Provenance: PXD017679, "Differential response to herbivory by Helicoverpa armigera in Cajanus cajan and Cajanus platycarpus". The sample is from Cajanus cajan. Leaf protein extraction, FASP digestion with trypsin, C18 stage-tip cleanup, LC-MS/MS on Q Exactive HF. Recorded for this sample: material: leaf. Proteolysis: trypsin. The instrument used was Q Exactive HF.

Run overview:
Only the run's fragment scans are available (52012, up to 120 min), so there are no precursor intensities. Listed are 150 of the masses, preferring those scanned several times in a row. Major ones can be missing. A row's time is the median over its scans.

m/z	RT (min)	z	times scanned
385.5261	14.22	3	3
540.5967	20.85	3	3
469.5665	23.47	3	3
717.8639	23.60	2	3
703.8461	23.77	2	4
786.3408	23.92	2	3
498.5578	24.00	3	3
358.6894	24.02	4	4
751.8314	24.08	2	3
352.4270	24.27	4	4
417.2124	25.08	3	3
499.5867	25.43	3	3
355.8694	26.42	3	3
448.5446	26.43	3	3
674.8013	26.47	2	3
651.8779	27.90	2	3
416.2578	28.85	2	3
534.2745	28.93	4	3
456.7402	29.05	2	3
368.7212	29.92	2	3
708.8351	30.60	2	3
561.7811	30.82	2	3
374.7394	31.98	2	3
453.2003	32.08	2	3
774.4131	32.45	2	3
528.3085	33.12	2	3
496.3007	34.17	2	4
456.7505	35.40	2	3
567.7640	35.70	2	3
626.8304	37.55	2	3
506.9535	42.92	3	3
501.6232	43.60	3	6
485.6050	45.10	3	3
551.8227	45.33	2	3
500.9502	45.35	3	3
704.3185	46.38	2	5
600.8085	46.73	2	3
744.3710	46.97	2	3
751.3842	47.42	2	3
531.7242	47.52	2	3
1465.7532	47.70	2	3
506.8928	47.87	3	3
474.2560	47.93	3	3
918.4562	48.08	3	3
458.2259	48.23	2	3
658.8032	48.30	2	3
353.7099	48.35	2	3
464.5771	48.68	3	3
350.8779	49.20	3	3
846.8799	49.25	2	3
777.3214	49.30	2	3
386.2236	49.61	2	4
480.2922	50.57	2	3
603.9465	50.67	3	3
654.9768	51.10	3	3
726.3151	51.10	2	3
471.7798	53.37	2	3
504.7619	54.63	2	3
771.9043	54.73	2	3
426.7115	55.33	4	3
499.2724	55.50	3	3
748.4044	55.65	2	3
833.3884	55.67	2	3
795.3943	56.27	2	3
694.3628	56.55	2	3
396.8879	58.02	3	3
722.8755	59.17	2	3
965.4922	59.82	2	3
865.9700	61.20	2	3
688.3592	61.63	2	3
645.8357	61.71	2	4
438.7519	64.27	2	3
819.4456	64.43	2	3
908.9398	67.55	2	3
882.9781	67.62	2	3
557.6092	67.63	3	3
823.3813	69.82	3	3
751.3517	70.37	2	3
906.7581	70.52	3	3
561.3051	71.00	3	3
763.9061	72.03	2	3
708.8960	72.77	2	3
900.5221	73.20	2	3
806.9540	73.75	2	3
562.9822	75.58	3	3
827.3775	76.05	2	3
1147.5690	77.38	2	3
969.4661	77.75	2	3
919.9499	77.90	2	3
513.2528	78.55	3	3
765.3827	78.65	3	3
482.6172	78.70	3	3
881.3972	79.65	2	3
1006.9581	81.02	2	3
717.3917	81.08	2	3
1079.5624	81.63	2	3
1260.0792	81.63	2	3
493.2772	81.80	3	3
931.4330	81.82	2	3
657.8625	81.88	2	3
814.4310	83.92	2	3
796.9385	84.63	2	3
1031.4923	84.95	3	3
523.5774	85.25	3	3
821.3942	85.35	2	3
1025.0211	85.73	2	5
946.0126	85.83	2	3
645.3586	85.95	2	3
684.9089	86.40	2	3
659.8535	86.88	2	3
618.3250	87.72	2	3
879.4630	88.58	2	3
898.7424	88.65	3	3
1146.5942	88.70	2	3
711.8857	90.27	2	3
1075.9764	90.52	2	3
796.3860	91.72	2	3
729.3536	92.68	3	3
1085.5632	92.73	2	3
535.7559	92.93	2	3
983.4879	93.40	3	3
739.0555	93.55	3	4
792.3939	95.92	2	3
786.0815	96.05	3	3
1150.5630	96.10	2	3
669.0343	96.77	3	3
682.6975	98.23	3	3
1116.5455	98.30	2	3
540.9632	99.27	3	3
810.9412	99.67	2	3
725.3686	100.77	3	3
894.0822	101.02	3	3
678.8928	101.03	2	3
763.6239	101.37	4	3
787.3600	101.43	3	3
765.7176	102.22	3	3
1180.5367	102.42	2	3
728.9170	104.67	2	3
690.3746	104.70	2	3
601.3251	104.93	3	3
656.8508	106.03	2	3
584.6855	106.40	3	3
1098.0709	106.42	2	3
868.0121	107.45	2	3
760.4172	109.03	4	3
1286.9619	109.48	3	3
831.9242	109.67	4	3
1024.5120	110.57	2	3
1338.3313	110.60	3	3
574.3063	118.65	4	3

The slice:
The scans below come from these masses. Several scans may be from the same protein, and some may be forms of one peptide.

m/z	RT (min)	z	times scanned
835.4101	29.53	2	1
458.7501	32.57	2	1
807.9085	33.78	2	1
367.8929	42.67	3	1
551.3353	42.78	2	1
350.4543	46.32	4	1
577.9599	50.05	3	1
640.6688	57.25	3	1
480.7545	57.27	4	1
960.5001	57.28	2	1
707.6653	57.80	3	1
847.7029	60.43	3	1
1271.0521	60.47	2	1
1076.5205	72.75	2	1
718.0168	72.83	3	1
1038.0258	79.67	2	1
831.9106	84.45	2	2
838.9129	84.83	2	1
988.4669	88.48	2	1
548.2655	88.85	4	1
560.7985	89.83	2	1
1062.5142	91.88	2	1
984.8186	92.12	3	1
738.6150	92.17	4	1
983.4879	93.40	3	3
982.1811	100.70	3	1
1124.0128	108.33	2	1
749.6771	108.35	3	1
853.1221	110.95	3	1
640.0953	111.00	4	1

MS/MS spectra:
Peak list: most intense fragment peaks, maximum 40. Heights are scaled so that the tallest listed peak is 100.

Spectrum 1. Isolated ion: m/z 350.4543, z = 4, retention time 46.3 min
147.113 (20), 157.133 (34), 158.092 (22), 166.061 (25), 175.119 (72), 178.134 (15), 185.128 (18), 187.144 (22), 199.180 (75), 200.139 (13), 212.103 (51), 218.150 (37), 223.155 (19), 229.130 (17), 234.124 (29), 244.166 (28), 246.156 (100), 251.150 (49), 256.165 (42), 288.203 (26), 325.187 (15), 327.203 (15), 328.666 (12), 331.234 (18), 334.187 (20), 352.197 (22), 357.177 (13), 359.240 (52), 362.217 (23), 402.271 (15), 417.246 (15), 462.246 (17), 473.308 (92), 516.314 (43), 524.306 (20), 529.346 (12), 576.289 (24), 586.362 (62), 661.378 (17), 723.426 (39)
Proposed peptides:
1. TLHPNIHGGILAR (0.99)
What each peak is:
| m/z | ion |
|---|---|
| 158.092 | y1-NH3 |
| 175.119 | y1 |
| 187.144 | a2 |
| 229.130 | y2-NH3 |
| 246.156 | y2 |
| 325.187 | int. PNI |
| 334.187 | b3-H2O |
| 352.197 | b3 |
| 359.240 | y3 |
| 362.217 | y7²⁺ |
| 462.246 | int. LHPN |
| 524.306 | y10²⁺ |
| 529.346 | y5 |
| 576.289 | int. PNIHGG |
| 586.362 | y6 |
| 723.426 | y7 |

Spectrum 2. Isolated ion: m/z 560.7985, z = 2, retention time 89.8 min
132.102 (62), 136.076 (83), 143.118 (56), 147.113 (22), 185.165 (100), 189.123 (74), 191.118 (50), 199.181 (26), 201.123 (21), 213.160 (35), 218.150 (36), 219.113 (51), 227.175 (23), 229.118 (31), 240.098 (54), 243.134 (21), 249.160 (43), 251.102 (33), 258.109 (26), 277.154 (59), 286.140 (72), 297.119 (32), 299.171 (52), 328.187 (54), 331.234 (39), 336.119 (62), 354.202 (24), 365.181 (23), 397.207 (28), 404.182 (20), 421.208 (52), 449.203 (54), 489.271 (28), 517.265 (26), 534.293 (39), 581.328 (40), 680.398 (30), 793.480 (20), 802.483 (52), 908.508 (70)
Proposed peptides:
1. LGDYLIEQGL (0.90)
What each peak is:
| m/z | ion |
|---|---|
| 132.102 | y1 |
| 136.076 | Y immonium |
| 143.118 | a2 |
| 189.123 | y2 |
| 286.140 | b3 |
| 299.171 | y3-H2O |
| 336.119 | int. GDY |
| 421.208 | a4 |
| 449.203 | b4 |

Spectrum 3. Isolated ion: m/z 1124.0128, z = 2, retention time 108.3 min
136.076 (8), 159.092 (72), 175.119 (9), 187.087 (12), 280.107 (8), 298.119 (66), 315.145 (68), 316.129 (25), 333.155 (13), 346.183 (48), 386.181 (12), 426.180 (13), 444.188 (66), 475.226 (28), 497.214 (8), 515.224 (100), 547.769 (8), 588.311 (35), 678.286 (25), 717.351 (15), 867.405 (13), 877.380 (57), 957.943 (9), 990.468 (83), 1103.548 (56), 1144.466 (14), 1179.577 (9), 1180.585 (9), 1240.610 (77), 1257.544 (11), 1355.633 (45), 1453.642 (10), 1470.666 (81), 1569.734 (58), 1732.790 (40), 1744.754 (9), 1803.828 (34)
Proposed peptides:
1. (+42.01)-SWQAYVDDHLLC(+57.02)EIEGNR (0.99)
What each peak is:
| m/z | ion |
|---|---|
| 136.076 | Y immonium |
| 159.092 | W immonium |
| 175.119 | y1 |
| 298.119 | b2-H2O |
| 315.145 | int. WQ |
| 316.129 | b2 |
| 346.183 | y3 |
| 386.181 | int. WQA |
| 426.180 | b3-H2O |
| 444.188 | b3 |
| 475.226 | y4 |
| 497.214 | b4-H2O |
| 515.224 | b4 |
| 588.311 | y5 |
| 678.286 | b5 |
| 717.351 | y6 |
| 877.380 | y7 |
| 957.943 | y16-NH3²⁺ |
| 990.468 | y8 |
| 1103.548 | y9 |
| 1144.466 | b9 |
| 1240.610 | y10 |
| 1257.544 | b10 |
| 1355.633 | y11 |
| 1453.642 | y12-NH3 |
| 1470.666 | y12 |
| 1569.734 | y13 |
| 1732.790 | y14 |
| 1803.828 | y15 |

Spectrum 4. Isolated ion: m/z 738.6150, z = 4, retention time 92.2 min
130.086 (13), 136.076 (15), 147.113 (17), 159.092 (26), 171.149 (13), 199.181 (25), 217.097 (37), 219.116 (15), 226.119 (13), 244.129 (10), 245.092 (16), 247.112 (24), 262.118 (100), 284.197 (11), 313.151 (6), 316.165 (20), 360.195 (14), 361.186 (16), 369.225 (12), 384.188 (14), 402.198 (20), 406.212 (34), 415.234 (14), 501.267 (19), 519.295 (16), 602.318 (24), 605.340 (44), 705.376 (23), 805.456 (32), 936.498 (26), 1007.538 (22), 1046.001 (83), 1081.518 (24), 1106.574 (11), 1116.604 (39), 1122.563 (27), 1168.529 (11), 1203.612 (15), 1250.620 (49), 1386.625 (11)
Proposed peptides:
1. FNVVSDKAPQDNELRDAEFAWLC(+57.02)VK (0.90)
What each peak is:
| m/z | ion |
|---|---|
| 130.086 | y1-NH3 |
| 147.113 | y1 |
| 159.092 | W immonium |
| 245.092 | b2-NH3 |
| 262.118 | b2 |
| 361.186 | b3 |
| 402.198 | int. SDKA |
| 406.212 | y3 |
| 519.295 | y4 |
| 705.376 | y5 |
| 1046.001 | y17²⁺ |
| 1081.518 | y18²⁺ |

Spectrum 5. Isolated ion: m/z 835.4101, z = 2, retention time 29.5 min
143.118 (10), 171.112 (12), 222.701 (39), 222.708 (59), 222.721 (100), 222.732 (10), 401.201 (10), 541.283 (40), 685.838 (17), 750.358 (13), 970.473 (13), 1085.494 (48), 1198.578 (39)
Proposed peptides:
1. AVETALDGEKDHASAR (0.90)
What each peak is:
| m/z | ion |
|---|---|
| 143.118 | a2 |
| 171.112 | b2 |
| 401.201 | b4 |
| 541.283 | y5 |
| 685.838 | y13²⁺ |
| 750.358 | y14²⁺ |
| 970.473 | y9 |
| 1085.494 | y10 |
| 1198.578 | y11 |

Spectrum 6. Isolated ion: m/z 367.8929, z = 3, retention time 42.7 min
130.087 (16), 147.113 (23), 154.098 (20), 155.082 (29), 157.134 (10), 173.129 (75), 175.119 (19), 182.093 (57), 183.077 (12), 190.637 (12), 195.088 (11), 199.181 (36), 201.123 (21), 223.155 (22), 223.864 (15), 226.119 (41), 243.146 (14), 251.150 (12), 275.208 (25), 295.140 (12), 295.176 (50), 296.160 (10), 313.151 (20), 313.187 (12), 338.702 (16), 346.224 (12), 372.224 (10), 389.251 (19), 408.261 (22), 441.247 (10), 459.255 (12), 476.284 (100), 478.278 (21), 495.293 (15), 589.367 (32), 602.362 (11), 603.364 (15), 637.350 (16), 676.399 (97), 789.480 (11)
Proposed peptides:
1. QALISLSNKK (0.99)
What each peak is:
| m/z | ion |
|---|---|
| 130.087 | y1-NH3 |
| 147.113 | y1 |
| 173.129 | int. IS-CO |
| 182.093 | b2-H2O |
| 183.077 | b2-NH3 |
| 201.123 | int. IS |
| 243.146 | int. NK |
| 275.208 | y2 |
| 295.176 | b3-H2O |
| 296.160 | b3-NH3 |
| 313.187 | b3 |
| 338.702 | y6²⁺ |
| 372.224 | y3-NH3 |
| 389.251 | y3 |
| 408.261 | b4-H2O |
| 459.255 | y4-NH3 |
| 476.284 | y4 |
| 478.278 | b9²⁺ |
| 495.293 | b5-H2O |
| 589.367 | y5 |
| 676.399 | y6 |
| 789.480 | y7 |

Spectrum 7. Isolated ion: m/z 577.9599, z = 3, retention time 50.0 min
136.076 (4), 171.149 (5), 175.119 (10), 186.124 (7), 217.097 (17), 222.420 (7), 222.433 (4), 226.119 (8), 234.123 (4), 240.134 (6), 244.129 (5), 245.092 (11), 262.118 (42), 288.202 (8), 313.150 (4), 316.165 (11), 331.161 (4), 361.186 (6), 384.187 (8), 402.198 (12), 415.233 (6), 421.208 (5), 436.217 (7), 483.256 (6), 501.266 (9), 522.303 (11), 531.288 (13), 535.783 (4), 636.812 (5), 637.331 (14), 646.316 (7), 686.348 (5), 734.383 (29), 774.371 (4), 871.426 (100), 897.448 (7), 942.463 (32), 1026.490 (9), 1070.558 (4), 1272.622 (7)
Against scan 4, the neutral mass is about 1219.57 Da lighter. Recurring here: scan 4's b2 and b3. Shifted by that mass, divided by the ion's charge: that scan's y17²⁺ to 436.217 (y7²⁺ here).
Proposed peptides:
1. FNVVSDKAPQDNELR (0.99)
What each peak is:
| m/z | ion |
|---|---|
| 175.119 | y1 |
| 226.119 | int. PQ |
| 234.123 | a2 |
| 244.129 | int. DK |
| 245.092 | b2-NH3 |
| 262.118 | b2 |
| 288.202 | y2 |
| 313.150 | int. SDK-H2O |
| 331.161 | int. SDK |
| 361.186 | b3 |
| 402.198 | int. SDKA |
| 436.217 | y7²⁺ |
| 531.288 | y4 |
| 535.783 | y9²⁺ |
| 636.812 | y11²⁺ |
| 646.316 | y5 |
| 686.348 | y12²⁺ |
| 774.371 | y6 |
| 871.426 | y7 |
| 942.463 | y8 |
| 1070.558 | y9 |
| 1272.622 | y11 |

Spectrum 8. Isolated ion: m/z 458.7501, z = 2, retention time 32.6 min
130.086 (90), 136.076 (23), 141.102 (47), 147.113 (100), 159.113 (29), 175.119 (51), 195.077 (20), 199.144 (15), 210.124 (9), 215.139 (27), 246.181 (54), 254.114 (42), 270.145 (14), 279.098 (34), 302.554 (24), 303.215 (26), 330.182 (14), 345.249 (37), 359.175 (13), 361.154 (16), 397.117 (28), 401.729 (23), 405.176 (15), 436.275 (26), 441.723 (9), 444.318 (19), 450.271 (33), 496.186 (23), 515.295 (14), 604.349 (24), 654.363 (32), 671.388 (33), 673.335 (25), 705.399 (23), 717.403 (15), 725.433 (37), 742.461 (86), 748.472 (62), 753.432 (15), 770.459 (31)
Proposed peptides:
1. NPTC(+57.02)VVVK (0.99)
What each peak is:
| m/z | ion |
|---|---|
| 130.086 | y1-NH3 |
| 147.113 | y1 |
| 195.077 | b2-NH3 |
| 246.181 | y2 |
| 345.249 | y3 |
| 359.175 | int. C(+57.02)VV |
| 361.154 | int. TC(+57.02)V |
| 401.729 | y7²⁺ |
| 444.318 | y4 |
| 604.349 | y5 |
| 705.399 | y6 |

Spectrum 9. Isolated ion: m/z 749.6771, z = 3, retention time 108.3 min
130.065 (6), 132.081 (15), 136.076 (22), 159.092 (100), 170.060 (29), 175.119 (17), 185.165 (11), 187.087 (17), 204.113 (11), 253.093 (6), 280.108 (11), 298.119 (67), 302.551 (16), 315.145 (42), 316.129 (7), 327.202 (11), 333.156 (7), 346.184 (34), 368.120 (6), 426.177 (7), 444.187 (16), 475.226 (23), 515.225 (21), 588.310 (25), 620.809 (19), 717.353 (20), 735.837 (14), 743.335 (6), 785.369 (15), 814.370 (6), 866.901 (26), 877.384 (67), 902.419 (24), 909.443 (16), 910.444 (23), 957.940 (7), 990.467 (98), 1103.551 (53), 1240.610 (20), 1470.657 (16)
Same neutral mass as scan 3, in a different charge state and at about the same time. Shared peaks include scan 3's y4, y5, y6, y7, y8, y9, y10 and y12.
Proposed peptides:
1. (+42.01)-SWQAYVDDHLLC(+57.02)EIEGNR (0.99)
What each peak is:
| m/z | ion |
|---|---|
| 136.076 | Y immonium |
| 159.092 | W immonium |
| 175.119 | y1 |
| 253.093 | int. DH |
| 298.119 | b2-H2O |
| 315.145 | int. WQ |
| 316.129 | b2 |
| 346.184 | y3 |
| 368.120 | int. DDH |
| 426.177 | b3-H2O |
| 444.187 | b3 |
| 475.226 | y4 |
| 515.225 | b4 |
| 588.310 | y5 |
| 620.809 | y10²⁺ |
| 717.353 | y6 |
| 735.837 | y12²⁺ |
| 785.369 | y13²⁺ |
| 866.901 | y14²⁺ |
| 877.384 | y7 |
| 902.419 | y15²⁺ |
| 957.940 | y16-NH3²⁺ |
| 990.467 | y8 |
| 1103.551 | y9 |
| 1240.610 | y10 |
| 1470.657 | y12 |

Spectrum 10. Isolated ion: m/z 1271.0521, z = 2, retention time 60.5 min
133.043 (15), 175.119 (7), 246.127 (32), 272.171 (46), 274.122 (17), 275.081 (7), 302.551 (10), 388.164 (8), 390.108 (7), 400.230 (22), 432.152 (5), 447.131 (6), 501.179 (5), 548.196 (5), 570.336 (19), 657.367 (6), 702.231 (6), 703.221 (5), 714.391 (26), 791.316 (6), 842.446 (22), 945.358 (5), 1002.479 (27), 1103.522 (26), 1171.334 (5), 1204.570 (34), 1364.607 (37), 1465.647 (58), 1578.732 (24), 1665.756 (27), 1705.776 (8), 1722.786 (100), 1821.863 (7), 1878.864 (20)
Proposed peptides:
1. C(+57.02)INC(+57.02)DGVGSLTC(+57.02)TTC(+57.02)QGSGIQPR (0.99)
What each peak is:
| m/z | ion |
|---|---|
| 133.043 | a1 |
| 175.119 | y1 |
| 246.127 | a2 |
| 272.171 | y2 |
| 274.122 | b2 |
| 275.081 | int. NC(+57.02) |
| 388.164 | b3 |
| 390.108 | int. NC(+57.02)D |
| 400.230 | y3 |
| 432.152 | int. C(+57.02)DGV |
| 447.131 | int. NC(+57.02)DG |
| 548.196 | b4 |
| 570.336 | y5 |
| 657.367 | y6 |
| 702.231 | b6-H2O |
| 703.221 | b6-NH3 |
| 714.391 | y7 |
| 842.446 | y8 |
| 945.358 | b9-H2O |
| 1002.479 | y9 |
| 1103.522 | y10 |
| 1204.570 | y11 |
| 1364.607 | y12 |
| 1465.647 | y13 |
| 1578.732 | y14 |
| 1665.756 | y15 |
| 1705.776 | y16-NH3 |
| 1722.786 | y16 |
| 1821.863 | y17 |
| 1878.864 | y18 |

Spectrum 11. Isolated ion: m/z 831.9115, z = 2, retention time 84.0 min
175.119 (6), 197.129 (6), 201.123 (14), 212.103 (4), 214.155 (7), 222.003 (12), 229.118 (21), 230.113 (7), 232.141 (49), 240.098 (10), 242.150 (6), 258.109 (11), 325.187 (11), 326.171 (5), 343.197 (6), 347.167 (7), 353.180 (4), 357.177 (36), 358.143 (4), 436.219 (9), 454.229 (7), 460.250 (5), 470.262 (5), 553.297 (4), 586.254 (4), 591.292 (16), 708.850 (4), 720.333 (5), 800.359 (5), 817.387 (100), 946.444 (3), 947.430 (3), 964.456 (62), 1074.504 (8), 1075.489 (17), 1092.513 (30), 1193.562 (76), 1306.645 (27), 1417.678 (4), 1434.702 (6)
Proposed peptides:
1. VEQLTQFPEMLDGR (0.99)
What each peak is:
| m/z | ion |
|---|---|
| 175.119 | y1 |
| 201.123 | a2 |
| 212.103 | int. TQ-H2O |
| 214.155 | int. QL-CO |
| 229.118 | b2 |
| 230.113 | int. TQ |
| 232.141 | y2 |
| 240.098 | int. EQ-H2O |
| 242.150 | int. QL |
| 258.109 | int. EQ |
| 325.187 | int. QLT-H2O |
| 343.197 | int. QLT |
| 347.167 | y3 |
| 357.177 | b3 |
| 358.143 | int. PEM |
| 460.250 | y4 |
| 470.262 | b4 |
| 553.297 | b5-H2O |
| 586.254 | int. PEMLD |
| 591.292 | y5 |
| 708.850 | y12-H2O²⁺ |
| 720.333 | y6 |
| 800.359 | y7-NH3 |
| 817.387 | y7 |
| 946.444 | y8-H2O |
| 947.430 | y8-NH3 |
| 964.456 | y8 |
| 1074.504 | y9-H2O |
| 1075.489 | y9-NH3 |
| 1092.513 | y9 |
| 1193.562 | y10 |
| 1306.645 | y11 |
| 1417.678 | y12-NH3 |
| 1434.702 | y12 |

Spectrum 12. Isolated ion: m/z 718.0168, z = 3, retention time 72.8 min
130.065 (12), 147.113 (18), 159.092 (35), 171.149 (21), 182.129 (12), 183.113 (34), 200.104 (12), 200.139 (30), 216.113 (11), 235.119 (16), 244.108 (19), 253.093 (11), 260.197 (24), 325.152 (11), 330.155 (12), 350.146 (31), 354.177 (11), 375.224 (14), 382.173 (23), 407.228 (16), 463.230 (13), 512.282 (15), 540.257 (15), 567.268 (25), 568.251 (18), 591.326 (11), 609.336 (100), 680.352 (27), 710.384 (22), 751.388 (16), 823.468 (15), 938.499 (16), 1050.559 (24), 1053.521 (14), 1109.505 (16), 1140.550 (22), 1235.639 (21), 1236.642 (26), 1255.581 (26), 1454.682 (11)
Proposed peptides:
1. QVGGGWLAQDSDDLTPHDIK (0.99)
What each peak is:
| m/z | ion |
|---|---|
| 147.113 | y1 |
| 159.092 | W immonium |
| 200.104 | int. AQ |
| 200.139 | a2 |
| 216.113 | int. GW-CO |
| 235.119 | int. PH |
| 244.108 | int. GW |
| 253.093 | int. HD |
| 260.197 | y2 |
| 325.152 | b4-NH3 |
| 350.146 | int. PHD |
| 375.224 | y3 |
| 382.173 | b5-NH3 |
| 463.230 | int. PHDI |
| 512.282 | y4 |
| 567.268 | b6-H2O |
| 568.251 | b6-NH3 |
| 591.326 | y5-H2O |
| 609.336 | y5 |
| 680.352 | b7-H2O |
| 710.384 | y6 |
| 751.388 | b8-H2O |
| 823.468 | y7 |
| 938.499 | y8 |
| 1053.521 | y9 |
| 1140.550 | y10 |
| 1255.581 | y11 |
| 1454.682 | y13 |

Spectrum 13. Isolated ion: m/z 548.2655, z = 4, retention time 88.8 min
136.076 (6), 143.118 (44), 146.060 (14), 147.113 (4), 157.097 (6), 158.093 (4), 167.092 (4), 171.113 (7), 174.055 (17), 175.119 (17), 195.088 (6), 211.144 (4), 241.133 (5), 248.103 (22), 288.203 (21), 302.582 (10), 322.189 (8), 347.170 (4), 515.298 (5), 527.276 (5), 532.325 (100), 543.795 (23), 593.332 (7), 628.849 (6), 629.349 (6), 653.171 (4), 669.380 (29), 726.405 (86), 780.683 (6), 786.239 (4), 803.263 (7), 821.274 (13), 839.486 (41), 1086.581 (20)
Proposed peptides: no confident match

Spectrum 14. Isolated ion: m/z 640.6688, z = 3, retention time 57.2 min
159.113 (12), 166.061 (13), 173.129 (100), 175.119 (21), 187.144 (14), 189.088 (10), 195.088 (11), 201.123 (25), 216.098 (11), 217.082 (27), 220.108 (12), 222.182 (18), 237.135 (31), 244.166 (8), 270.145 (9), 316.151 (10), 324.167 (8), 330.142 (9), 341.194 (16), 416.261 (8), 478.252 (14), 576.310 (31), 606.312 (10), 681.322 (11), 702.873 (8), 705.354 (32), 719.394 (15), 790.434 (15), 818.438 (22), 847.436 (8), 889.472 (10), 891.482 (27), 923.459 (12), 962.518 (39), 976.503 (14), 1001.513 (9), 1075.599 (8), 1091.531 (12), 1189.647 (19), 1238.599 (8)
Proposed peptides:
1. SLSEVNTGGIATAIQHHGK (0.99)
What each peak is:
| m/z | ion |
|---|---|
| 173.129 | a2 |
| 189.088 | int. SE-CO |
| 195.088 | int. HG |
| 201.123 | b2 |
| 216.098 | int. NT |
| 217.082 | int. SE |
| 270.145 | b3-H2O |
| 316.151 | int. SEV |
| 324.167 | y3-NH3 |
| 330.142 | int. NTGG |
| 341.194 | y3 |
| 478.252 | y4 |
| 606.312 | y5 |
| 702.873 | y14²⁺ |
| 719.394 | y6 |
| 790.434 | y7 |
| 891.482 | y8 |
| 962.518 | y9 |
| 1075.599 | y10 |
| 1189.647 | y12 |

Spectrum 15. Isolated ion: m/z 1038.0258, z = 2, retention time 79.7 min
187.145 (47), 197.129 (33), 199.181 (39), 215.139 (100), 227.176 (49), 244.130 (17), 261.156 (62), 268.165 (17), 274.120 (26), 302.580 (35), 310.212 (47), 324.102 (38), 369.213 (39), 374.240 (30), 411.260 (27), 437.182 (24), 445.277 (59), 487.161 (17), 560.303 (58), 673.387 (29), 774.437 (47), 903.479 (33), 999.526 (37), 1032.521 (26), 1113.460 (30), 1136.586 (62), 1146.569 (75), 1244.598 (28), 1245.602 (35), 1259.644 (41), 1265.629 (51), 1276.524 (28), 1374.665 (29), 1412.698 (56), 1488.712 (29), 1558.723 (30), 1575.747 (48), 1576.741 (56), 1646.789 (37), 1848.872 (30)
Proposed peptides:
1. LTITASNDLNEETLDALNK (0.99)
What each peak is:
| m/z | ion |
|---|---|
| 187.145 | a2 |
| 197.129 | b2-H2O |
| 215.139 | b2 |
| 244.130 | y2-NH3 |
| 261.156 | y2 |
| 310.212 | b3-H2O |
| 374.240 | y3 |
| 411.260 | b4-H2O |
| 445.277 | y4 |
| 560.303 | y5 |
| 673.387 | y6 |
| 774.437 | y7 |
| 903.479 | y8 |
| 1032.521 | y9 |
| 1146.569 | y10 |
| 1259.644 | y11 |
| 1374.665 | y12 |
| 1488.712 | y13 |
| 1558.723 | y14-NH3 |
| 1575.747 | y14 |
| 1576.741 | y14 iso1 |
| 1646.789 | y15 |

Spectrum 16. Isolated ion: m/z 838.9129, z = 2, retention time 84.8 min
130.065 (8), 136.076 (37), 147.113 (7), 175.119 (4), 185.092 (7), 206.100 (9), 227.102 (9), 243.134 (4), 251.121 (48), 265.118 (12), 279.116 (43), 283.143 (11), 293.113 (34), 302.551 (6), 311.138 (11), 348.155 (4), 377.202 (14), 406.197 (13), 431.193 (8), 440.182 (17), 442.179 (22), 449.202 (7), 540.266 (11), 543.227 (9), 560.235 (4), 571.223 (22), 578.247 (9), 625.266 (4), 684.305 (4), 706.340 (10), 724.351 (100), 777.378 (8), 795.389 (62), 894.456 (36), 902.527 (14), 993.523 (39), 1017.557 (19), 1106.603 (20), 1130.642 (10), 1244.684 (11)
Proposed peptides:
1. MFYEIVVAPSYTEK (0.99)
What each peak is:
| m/z | ion |
|---|---|
| 136.076 | Y immonium |
| 147.113 | y1 |
| 185.092 | int. PS |
| 243.134 | int. EI |
| 251.121 | a2 |
| 265.118 | int. YT |
| 279.116 | b2 |
| 283.143 | int. FY-CO |
| 293.113 | int. YE |
| 311.138 | int. FY |
| 348.155 | int. PSY |
| 377.202 | y3 |
| 406.197 | int. YEI |
| 440.182 | int. FYE |
| 442.179 | b3 |
| 449.202 | int. PSYT |
| 540.266 | y4 |
| 543.227 | a4 |
| 571.223 | b4 |
| 578.247 | int. PSYTE |
| 684.305 | b5 |
| 706.340 | y6-H2O |
| 724.351 | y6 |
| 777.378 | y7-H2O |
| 795.389 | y7 |
| 894.456 | y8 |
| 993.523 | y9 |
| 1106.603 | y10 |

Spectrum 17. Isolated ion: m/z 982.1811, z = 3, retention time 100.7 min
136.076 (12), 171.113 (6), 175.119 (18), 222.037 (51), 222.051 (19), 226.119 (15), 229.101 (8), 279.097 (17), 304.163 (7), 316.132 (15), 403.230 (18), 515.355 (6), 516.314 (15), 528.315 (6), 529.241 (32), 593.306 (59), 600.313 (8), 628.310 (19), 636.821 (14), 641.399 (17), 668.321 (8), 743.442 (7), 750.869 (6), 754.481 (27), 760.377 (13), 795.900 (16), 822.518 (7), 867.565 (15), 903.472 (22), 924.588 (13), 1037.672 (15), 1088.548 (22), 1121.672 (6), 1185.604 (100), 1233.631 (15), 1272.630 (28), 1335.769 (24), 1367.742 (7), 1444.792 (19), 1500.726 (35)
Proposed peptides:
1. KTNLALIIGIYDEPMSPGQC(+57.02)NIIVER (0.99)
What each peak is:
| m/z | ion |
|---|---|
| 136.076 | Y immonium |
| 171.113 | int. IG |
| 175.119 | y1 |
| 229.101 | int. PM |
| 279.097 | int. YD |
| 304.163 | y2 |
| 316.132 | int. PMS |
| 403.230 | y3 |
| 516.314 | y4 |
| 528.315 | b5 |
| 593.306 | y10²⁺ |
| 628.310 | y11-NH3²⁺ |
| 636.821 | y11²⁺ |
| 641.399 | b6 |
| 743.442 | y6 |
| 750.869 | y13²⁺ |
| 754.481 | b7 |
| 867.565 | b8 |
| 903.472 | y7 |
| 924.588 | b9 |
| 1037.672 | b10 |
| 1088.548 | y9 |
| 1185.604 | y10 |
| 1272.630 | y11 |
| 1444.792 | b13 |
| 1500.726 | y13 |

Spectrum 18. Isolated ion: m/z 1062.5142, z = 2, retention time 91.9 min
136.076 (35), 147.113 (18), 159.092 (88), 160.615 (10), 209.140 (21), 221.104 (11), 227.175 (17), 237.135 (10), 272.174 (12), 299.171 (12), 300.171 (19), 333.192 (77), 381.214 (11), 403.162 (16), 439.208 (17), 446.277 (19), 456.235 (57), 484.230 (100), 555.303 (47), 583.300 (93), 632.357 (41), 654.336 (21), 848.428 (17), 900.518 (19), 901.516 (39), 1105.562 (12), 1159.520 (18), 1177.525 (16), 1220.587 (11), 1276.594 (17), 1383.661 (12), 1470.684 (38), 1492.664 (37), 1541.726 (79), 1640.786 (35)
Proposed peptides:
1. AFQHVASYDSAVSEWLWK (0.99)
What each peak is:
| m/z | ion |
|---|---|
| 136.076 | Y immonium |
| 147.113 | y1 |
| 159.092 | W immonium |
| 209.140 | int. HV-CO |
| 237.135 | int. HV |
| 272.174 | int. WL-CO |
| 300.171 | int. WL |
| 333.192 | y2 |
| 403.162 | int. SEW |
| 446.277 | y3 |
| 456.235 | a4 |
| 484.230 | b4 |
| 555.303 | a5 |
| 583.300 | b5 |
| 632.357 | y4 |
| 654.336 | b6 |
| 848.428 | y6 |
| 1105.562 | y9 |
| 1159.520 | b11-H2O |
| 1177.525 | b11 |
| 1220.587 | y10 |
| 1276.594 | b12 |
| 1383.661 | y11 |
| 1470.684 | y12 |
| 1492.664 | b14 |
| 1541.726 | y13 |
| 1640.786 | y14 |

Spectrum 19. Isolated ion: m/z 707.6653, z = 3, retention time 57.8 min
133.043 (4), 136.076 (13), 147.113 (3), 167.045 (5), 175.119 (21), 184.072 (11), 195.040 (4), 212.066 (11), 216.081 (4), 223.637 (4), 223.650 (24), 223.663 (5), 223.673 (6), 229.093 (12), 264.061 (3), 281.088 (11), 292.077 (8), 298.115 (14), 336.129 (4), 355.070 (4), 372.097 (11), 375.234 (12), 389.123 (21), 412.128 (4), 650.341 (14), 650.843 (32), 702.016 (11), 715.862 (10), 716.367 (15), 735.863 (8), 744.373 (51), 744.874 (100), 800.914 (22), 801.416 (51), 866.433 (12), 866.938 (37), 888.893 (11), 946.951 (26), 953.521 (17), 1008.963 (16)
Proposed peptides:
1. NNC(+57.02)MLGMGSGQPNRVESLR via the M+1 peak (0.90)
What each peak is:
| m/z | ion |
|---|---|
| 133.043 | C(cam) immonium |
| 175.119 | y1 |
| 212.066 | b2-NH3 |
| 229.093 | b2 |
| 372.097 | b3-NH3 |
| 375.234 | y3 |
| 389.123 | b3 |
| 650.341 | y12²⁺ |
| 650.843 | y12²⁺ iso1 |
| 715.862 | y13²⁺ |
| 716.367 | y13²⁺ iso1 |
| 735.863 | y14-NH3²⁺ |
| 744.373 | y14²⁺ |
| 744.874 | y14²⁺ iso1 |
| 800.914 | y15²⁺ |
| 801.416 | y15²⁺ iso1 |
| 866.433 | y16²⁺ |
| 866.938 | y16²⁺ iso1 |
| 953.521 | y8-NH3 |

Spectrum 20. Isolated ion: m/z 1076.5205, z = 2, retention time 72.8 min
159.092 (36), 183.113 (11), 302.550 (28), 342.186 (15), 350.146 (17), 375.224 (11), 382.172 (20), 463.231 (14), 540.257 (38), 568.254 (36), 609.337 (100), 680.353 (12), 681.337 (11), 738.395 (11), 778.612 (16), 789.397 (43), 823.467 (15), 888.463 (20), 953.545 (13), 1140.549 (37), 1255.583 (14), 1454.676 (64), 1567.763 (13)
The same neutral mass as scan 12, in a different charge state and at about the same time. The peaks in common include that scan's y3, y5, y7, y10, y11 and y13.
Proposed peptides:
1. QVGGGWLAQDSDDLTPHDIK (0.90)
What each peak is:
| m/z | ion |
|---|---|
| 159.092 | W immonium |
| 350.146 | int. PHD |
| 375.224 | y3 |
| 382.172 | b5-NH3 |
| 463.231 | int. PHDI |
| 568.254 | b6-NH3 |
| 609.337 | y5 |
| 680.353 | b7-H2O |
| 681.337 | b7-NH3 |
| 823.467 | y7 |
| 1140.549 | y10 |
| 1255.583 | y11 |
| 1454.676 | y13 |
| 1567.763 | y14 |

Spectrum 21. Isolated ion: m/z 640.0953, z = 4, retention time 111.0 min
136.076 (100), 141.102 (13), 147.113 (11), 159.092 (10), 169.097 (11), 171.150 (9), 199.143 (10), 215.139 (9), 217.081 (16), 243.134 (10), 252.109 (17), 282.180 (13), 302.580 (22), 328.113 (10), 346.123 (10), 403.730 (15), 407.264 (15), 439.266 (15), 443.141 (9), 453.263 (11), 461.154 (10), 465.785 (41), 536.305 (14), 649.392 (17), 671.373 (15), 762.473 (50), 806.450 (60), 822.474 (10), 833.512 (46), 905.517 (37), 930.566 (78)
Proposed peptides:
1. NHKDVLVVVDTEDYPALLEFLK (0.90)
What each peak is:
| m/z | ion |
|---|---|
| 136.076 | Y immonium |
| 141.102 | int. PA-CO |
| 147.113 | y1 |
| 169.097 | int. PA |
| 171.150 | int. VV-CO |
| 199.143 | int. VV |
| 215.139 | int. LE-CO |
| 217.081 | int. DT |
| 243.134 | int. LE |
| 252.109 | b2 |
| 282.180 | int. PAL |
| 328.113 | int. DTE-H2O |
| 346.123 | int. DTE |
| 403.730 | b7²⁺ |
| 407.264 | y3 |
| 453.263 | b8²⁺ |
| 461.154 | int. DTED |
| 465.785 | y8²⁺ |
| 536.305 | y4 |
| 649.392 | y5 |
| 671.373 | int. PALLEF |
| 762.473 | y6 |
| 806.450 | b7 |
| 833.512 | y7 |
| 905.517 | b8 |
| 930.566 | y8 |

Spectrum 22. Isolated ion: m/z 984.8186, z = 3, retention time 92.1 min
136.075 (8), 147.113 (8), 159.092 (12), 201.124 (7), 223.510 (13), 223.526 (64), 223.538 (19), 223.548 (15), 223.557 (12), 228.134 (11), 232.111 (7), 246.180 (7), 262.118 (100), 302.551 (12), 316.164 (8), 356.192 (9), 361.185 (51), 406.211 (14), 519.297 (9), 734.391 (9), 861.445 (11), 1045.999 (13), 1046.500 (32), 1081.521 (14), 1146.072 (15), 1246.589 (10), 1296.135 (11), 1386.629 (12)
Proposed peptides:
1. FNVVSDKAPQDNELRDAEFAWLC(+57.02)VK via the M+1 peak (0.90)
What each peak is:
| m/z | ion |
|---|---|
| 147.113 | y1 |
| 159.092 | W immonium |
| 246.180 | y2 |
| 262.118 | b2 |
| 361.185 | b3 |
| 406.211 | y3 |
| 519.297 | y4 |
| 861.445 | b8 |
| 1045.999 | y17²⁺ |
| 1046.500 | y17²⁺ iso1 |
| 1081.521 | y18²⁺ |
| 1246.589 | y21²⁺ |
| 1296.135 | y22²⁺ |

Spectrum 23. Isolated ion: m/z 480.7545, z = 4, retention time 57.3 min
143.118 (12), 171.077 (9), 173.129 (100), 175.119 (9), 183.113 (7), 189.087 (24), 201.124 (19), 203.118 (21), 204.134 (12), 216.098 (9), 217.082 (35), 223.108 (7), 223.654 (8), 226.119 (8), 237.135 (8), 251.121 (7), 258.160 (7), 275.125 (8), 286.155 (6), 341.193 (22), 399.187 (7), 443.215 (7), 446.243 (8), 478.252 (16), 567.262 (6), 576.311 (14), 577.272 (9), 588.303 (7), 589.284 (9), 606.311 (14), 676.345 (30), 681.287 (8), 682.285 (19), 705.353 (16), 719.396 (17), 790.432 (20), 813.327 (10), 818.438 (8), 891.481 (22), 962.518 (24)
Same neutral mass as scan 14, at another charge and at about the same time. The peaks in common include scan 14's b2, y3, y4, y5, y6, y7, y8 and y9.
Proposed peptides:
1. SLSEVNTGGIATAIQHHGK (0.99)
What each peak is:
| m/z | ion |
|---|---|
| 173.129 | a2 |
| 183.113 | b2-H2O |
| 189.087 | int. SE-CO |
| 201.124 | b2 |
| 204.134 | y2 |
| 216.098 | int. NT |
| 217.082 | int. SE |
| 275.125 | int. HH |
| 341.193 | y3 |
| 399.187 | b4-H2O |
| 446.243 | y8²⁺ |
| 478.252 | y4 |
| 589.284 | y5-NH3 |
| 606.311 | y5 |
| 719.396 | y6 |
| 790.432 | y7 |
| 891.481 | y8 |
| 962.518 | y9 |

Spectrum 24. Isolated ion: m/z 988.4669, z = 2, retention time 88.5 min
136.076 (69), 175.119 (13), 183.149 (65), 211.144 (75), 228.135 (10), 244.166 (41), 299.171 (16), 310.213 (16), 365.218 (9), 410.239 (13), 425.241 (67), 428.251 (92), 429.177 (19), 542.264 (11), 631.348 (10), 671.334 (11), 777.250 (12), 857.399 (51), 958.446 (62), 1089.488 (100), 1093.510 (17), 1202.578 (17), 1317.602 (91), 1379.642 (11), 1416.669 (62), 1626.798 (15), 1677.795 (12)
Proposed peptides:
1. EGYPLVDIMTGENEPSPK (0.99)
What each peak is:
| m/z | ion |
|---|---|
| 136.076 | Y immonium |
| 183.149 | int. PL-CO |
| 211.144 | int. PL |
| 244.166 | y2 |
| 310.213 | int. PLV |
| 410.239 | y4-H2O |
| 425.241 | int. PLVD |
| 428.251 | y4 |
| 429.177 | b4-H2O |
| 542.264 | b5-H2O |
| 671.334 | y6 |
| 857.399 | y8 |
| 958.446 | y9 |
| 1089.488 | y10 |
| 1202.578 | y11 |
| 1317.602 | y12 |
| 1416.669 | y13 |
| 1626.798 | y15 |

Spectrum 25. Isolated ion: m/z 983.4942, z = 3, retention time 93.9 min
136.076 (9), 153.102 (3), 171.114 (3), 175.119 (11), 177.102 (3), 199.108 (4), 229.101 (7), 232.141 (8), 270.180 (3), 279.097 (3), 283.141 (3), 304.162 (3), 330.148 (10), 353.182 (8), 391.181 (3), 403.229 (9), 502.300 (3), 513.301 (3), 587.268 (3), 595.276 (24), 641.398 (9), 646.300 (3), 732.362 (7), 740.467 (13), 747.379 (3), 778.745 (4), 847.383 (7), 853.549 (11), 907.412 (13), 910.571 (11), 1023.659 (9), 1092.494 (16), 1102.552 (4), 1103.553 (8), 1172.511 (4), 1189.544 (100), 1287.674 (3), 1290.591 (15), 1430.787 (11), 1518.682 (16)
Proposed peptides:
1. KTNLALVIGIYDEPMTPGQC(+57.02)NMVVER (0.99)
What each peak is:
| m/z | ion |
|---|---|
| 136.076 | Y immonium |
| 171.114 | int. IG |
| 175.119 | y1 |
| 199.108 | int. TP |
| 229.101 | int. PM |
| 270.180 | int. VIG |
| 279.097 | int. YD |
| 283.141 | int. PGQ |
| 304.162 | y2 |
| 330.148 | int. PMT |
| 403.229 | y3 |
| 502.300 | y4 |
| 595.276 | y10²⁺ |
| 641.398 | b6 |
| 740.467 | b7 |
| 747.379 | y6 |
| 853.549 | b8 |
| 907.412 | y7 |
| 910.571 | b9 |
| 1023.659 | b10 |
| 1092.494 | y9 |
| 1172.511 | y10-NH3 |
| 1189.544 | y10 |
| 1290.591 | y11 |
| 1430.787 | b13 |
| 1518.682 | y13 |

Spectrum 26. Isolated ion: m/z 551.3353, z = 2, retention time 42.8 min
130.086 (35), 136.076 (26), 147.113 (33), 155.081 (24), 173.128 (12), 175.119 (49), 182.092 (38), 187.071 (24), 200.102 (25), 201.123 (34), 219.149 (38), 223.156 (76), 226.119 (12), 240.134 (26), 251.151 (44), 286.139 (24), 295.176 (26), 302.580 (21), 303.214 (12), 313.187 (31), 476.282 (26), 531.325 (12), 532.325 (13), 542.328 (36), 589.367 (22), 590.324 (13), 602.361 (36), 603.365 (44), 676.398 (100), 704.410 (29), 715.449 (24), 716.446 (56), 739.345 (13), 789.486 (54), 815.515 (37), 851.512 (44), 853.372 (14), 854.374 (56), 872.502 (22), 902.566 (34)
The same neutral mass as scan 6, at another charge and at about the same time. The peaks in common include that scan's b3, y1, y4, y5, y6 and y7.
Proposed peptides:
1. QALISLSNKK (0.99)
What each peak is:
| m/z | ion |
|---|---|
| 130.086 | y1-NH3 |
| 147.113 | y1 |
| 182.092 | b2-H2O |
| 200.102 | b2 |
| 295.176 | b3-H2O |
| 313.187 | b3 |
| 476.282 | y4 |
| 542.328 | precursor-H2O²⁺ |
| 589.367 | y5 |
| 676.398 | y6 |
| 789.486 | y7 |
| 902.566 | y8 |

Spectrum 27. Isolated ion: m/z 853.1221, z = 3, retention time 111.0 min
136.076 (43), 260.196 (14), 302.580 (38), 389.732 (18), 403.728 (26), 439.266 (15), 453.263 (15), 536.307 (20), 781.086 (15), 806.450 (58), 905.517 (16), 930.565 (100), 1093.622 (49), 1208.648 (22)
The same neutral mass as scan 21, at another charge and at about the same time. The peaks in common include scan 21's b7, b7²⁺, b8, b8²⁺, y4 and y8.
Proposed peptides:
1. NHKDVLVVVDTEDYPALLEFLK (0.90)
What each peak is:
| m/z | ion |
|---|---|
| 136.076 | Y immonium |
| 260.196 | y2 |
| 403.728 | b7²⁺ |
| 453.263 | b8²⁺ |
| 536.307 | y4 |
| 806.450 | b7 |
| 905.517 | b8 |
| 930.565 | y8 |
| 1093.622 | y9 |
| 1208.648 | y10 |

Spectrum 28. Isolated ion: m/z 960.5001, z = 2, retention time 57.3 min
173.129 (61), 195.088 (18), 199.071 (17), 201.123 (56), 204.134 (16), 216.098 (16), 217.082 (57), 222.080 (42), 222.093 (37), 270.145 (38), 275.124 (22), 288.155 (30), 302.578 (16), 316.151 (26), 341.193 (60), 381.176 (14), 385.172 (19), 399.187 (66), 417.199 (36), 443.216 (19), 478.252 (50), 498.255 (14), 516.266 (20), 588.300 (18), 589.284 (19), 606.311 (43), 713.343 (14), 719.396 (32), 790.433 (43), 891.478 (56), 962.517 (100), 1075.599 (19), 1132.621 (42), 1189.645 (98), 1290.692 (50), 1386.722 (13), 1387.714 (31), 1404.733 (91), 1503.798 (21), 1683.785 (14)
Same neutral mass as scan 14, at another charge and at about the same time. Shared peaks include that scan's y4, y5, y6, y7, y8, y9, y10 and y12.
Proposed peptides:
1. SLSEVNTGGIATAIQHHGK (0.99)
What each peak is:
| m/z | ion |
|---|---|
| 173.129 | a2 |
| 195.088 | int. HG |
| 199.071 | int. SE-H2O |
| 201.123 | b2 |
| 204.134 | y2 |
| 216.098 | int. NT |
| 217.082 | int. SE |
| 270.145 | b3-H2O |
| 275.124 | int. HH |
| 288.155 | b3 |
| 316.151 | int. SEV |
| 341.193 | y3 |
| 399.187 | b4-H2O |
| 417.199 | b4 |
| 478.252 | y4 |
| 498.255 | b5-H2O |
| 516.266 | b5 |
| 589.284 | y5-NH3 |
| 606.311 | y5 |
| 713.343 | b7-H2O |
| 719.396 | y6 |
| 790.433 | y7 |
| 891.478 | y8 |
| 962.517 | y9 |
| 1075.599 | y10 |
| 1132.621 | y11 |
| 1189.645 | y12 |
| 1290.692 | y13 |
| 1386.722 | y14-H2O |
| 1387.714 | y14-NH3 |
| 1404.733 | y14 |
| 1503.798 | y15 |

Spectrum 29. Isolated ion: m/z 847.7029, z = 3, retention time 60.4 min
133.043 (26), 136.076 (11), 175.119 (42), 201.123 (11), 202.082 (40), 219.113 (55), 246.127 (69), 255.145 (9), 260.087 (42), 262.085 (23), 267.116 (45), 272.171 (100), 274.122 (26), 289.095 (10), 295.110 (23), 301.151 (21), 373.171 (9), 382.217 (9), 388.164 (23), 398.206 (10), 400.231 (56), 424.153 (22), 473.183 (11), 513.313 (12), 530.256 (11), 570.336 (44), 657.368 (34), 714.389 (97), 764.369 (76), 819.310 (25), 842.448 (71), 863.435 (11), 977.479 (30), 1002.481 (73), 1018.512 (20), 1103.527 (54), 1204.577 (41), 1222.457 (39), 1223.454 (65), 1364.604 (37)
Same neutral mass as scan 10, at another charge and at about the same time. Shared peaks include scan 10's y5, y6, y7, y8, y9, y10, y11 and y12.
Proposed peptides:
1. C(+57.02)INC(+57.02)DGVGSLTC(+57.02)TTC(+57.02)QGSGIQPR (0.99)
What each peak is:
| m/z | ion |
|---|---|
| 133.043 | a1 |
| 175.119 | y1 |
| 201.123 | int. SL |
| 202.082 | int. GSG |
| 246.127 | a2 |
| 255.145 | y2-NH3 |
| 262.085 | int. TC(+57.02) |
| 272.171 | y2 |
| 274.122 | b2 |
| 289.095 | int. C(+57.02)Q |
| 301.151 | int. GVGS |
| 382.217 | y3-H2O |
| 388.164 | b3 |
| 400.231 | y3 |
| 513.313 | y4 |
| 570.336 | y5 |
| 657.368 | y6 |
| 714.389 | y7 |
| 819.310 | b7 |
| 842.448 | y8 |
| 1002.481 | y9 |
| 1103.527 | y10 |
| 1204.577 | y11 |
| 1364.604 | y12 |

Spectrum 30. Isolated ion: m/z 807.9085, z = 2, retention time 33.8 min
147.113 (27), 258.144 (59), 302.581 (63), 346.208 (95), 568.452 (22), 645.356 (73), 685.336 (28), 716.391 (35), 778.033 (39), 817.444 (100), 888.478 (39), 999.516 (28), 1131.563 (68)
Proposed peptides:
1. INQQDQATAGQ(+0.98)IAQK (0.90)
What each peak is:
| m/z | ion |
|---|---|
| 147.113 | y1 |
| 258.144 | y2-NH3 |
| 346.208 | y3 |
| 645.356 | y6 |
| 685.336 | y13-H2O²⁺ |
| 716.391 | y7 |
| 817.444 | y8 |
| 888.478 | y9 |
| 999.516 | y10-NH3 |
| 1131.563 | y11 |

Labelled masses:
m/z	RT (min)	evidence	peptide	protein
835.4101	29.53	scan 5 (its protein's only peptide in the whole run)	AVETALDGEKDHASAR	Acidic leucine-rich nuclear phosphoprotein 32-related protein (A0A151QVP8) (rests on one peptide)
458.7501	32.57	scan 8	NPTC(+57.02)VVVK	MGS-like domain-containing protein (A0A151RCA3)
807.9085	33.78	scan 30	INQQDQATAGQ(+0.98)IAQK	Ras-related protein ARA-3 (A0A151SUU7)
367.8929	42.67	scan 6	QALISLSNKK	MGS-like domain-containing protein (A0A151RCA3)
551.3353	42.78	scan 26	QALISLSNKK	MGS-like domain-containing protein (A0A151RCA3)
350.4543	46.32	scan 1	TLHPNIHGGILAR	MGS-like domain-containing protein (A0A151RCA3)
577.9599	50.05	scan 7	FNVVSDKAPQDNELR	MGS-like domain-containing protein (A0A151RCA3)
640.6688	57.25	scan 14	SLSEVNTGGIATAIQHHGK	MGS-like domain-containing protein (A0A151RCA3)
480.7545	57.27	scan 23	SLSEVNTGGIATAIQHHGK	MGS-like domain-containing protein (A0A151RCA3)
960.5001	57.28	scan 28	SLSEVNTGGIATAIQHHGK	MGS-like domain-containing protein (A0A151RCA3)
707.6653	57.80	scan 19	NNC(+57.02)MLGMGSGQPNRVESLR via the M+1 peak	MGS-like domain-containing protein (A0A151RCA3)
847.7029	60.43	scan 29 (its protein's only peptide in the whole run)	C(+57.02)INC(+57.02)DGVGSLTC(+57.02)TTC(+57.02)QGSGIQPR	Protein disulfide-isomerase LQY1 (A0A151U6I7) (rests on one peptide)
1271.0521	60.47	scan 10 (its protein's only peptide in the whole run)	C(+57.02)INC(+57.02)DGVGSLTC(+57.02)TTC(+57.02)QGSGIQPR	Protein disulfide-isomerase LQY1 (A0A151U6I7) (rests on one peptide)
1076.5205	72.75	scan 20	QVGGGWLAQDSDDLTPHDIK	MGS-like domain-containing protein (A0A151RCA3)
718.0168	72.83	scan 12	QVGGGWLAQDSDDLTPHDIK	MGS-like domain-containing protein (A0A151RCA3)
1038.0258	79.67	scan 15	LTITASNDLNEETLDALNK	Nicotinate phosphoribosyltransferase (A0A151RSN9)
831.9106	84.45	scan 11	VEQLTQFPEMLDGR	MGS-like domain-containing protein (A0A151RCA3)
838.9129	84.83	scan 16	MFYEIVVAPSYTEK	MGS-like domain-containing protein (A0A151RCA3)
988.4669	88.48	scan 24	EGYPLVDIMTGENEPSPK	Nicotinate phosphoribosyltransferase (A0A151RSN9)
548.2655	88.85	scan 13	unassigned	-
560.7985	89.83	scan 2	LGDYLIEQGL	Profilin (A0A151TKA9)
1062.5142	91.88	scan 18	AFQHVASYDSAVSEWLWK	MGS-like domain-containing protein (A0A151RCA3)
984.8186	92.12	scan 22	FNVVSDKAPQDNELRDAEFAWLC(+57.02)VK via the M+1 peak	MGS-like domain-containing protein (A0A151RCA3)
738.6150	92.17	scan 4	FNVVSDKAPQDNELRDAEFAWLC(+57.02)VK	MGS-like domain-containing protein (A0A151RCA3)
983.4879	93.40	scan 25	KTNLALVIGIYDEPMTPGQC(+57.02)NMVVER	a variant or close relative of Profilin (A0A151TKA9)
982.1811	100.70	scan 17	KTNLALIIGIYDEPMSPGQC(+57.02)NIIVER	Profilin (A0A151TKA9)
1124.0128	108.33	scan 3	(+42.01)-SWQAYVDDHLLC(+57.02)EIEGNR	Profilin (A0A151TKA9)
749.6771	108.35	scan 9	(+42.01)-SWQAYVDDHLLC(+57.02)EIEGNR	Profilin (A0A151TKA9)
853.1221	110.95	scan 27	NHKDVLVVVDTEDYPALLEFLK	MGS-like domain-containing protein (A0A151RCA3)
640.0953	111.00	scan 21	NHKDVLVVVDTEDYPALLEFLK	MGS-like domain-containing protein (A0A151RCA3)

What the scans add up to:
- Scans 1, 4, 6, 7, 8, 11, 12, 14, 16, 18, 19, 20, 21, 22, 23, 26, 27 and 28: 12 peptides of MGS-like domain-containing protein (KK1_038516, A0A151RCA3). These scans cover residues 77-86, 122-135, 138-150, 211-232, 248-265, 303-321, 343-350, 410-423, 452-496 and 508-526 of its 599 residues.
- Scans 2, 3, 9, 17 and 25: 4 peptides of Profilin (KK1_023834, A0A151TKA9) or of its close relatives.
- Scans 15 and 24: 2 peptides of Nicotinate phosphoribosyltransferase (KK1_032897, A0A151RSN9). These scans cover residues 361-379 and 441-458 of its 557 residues.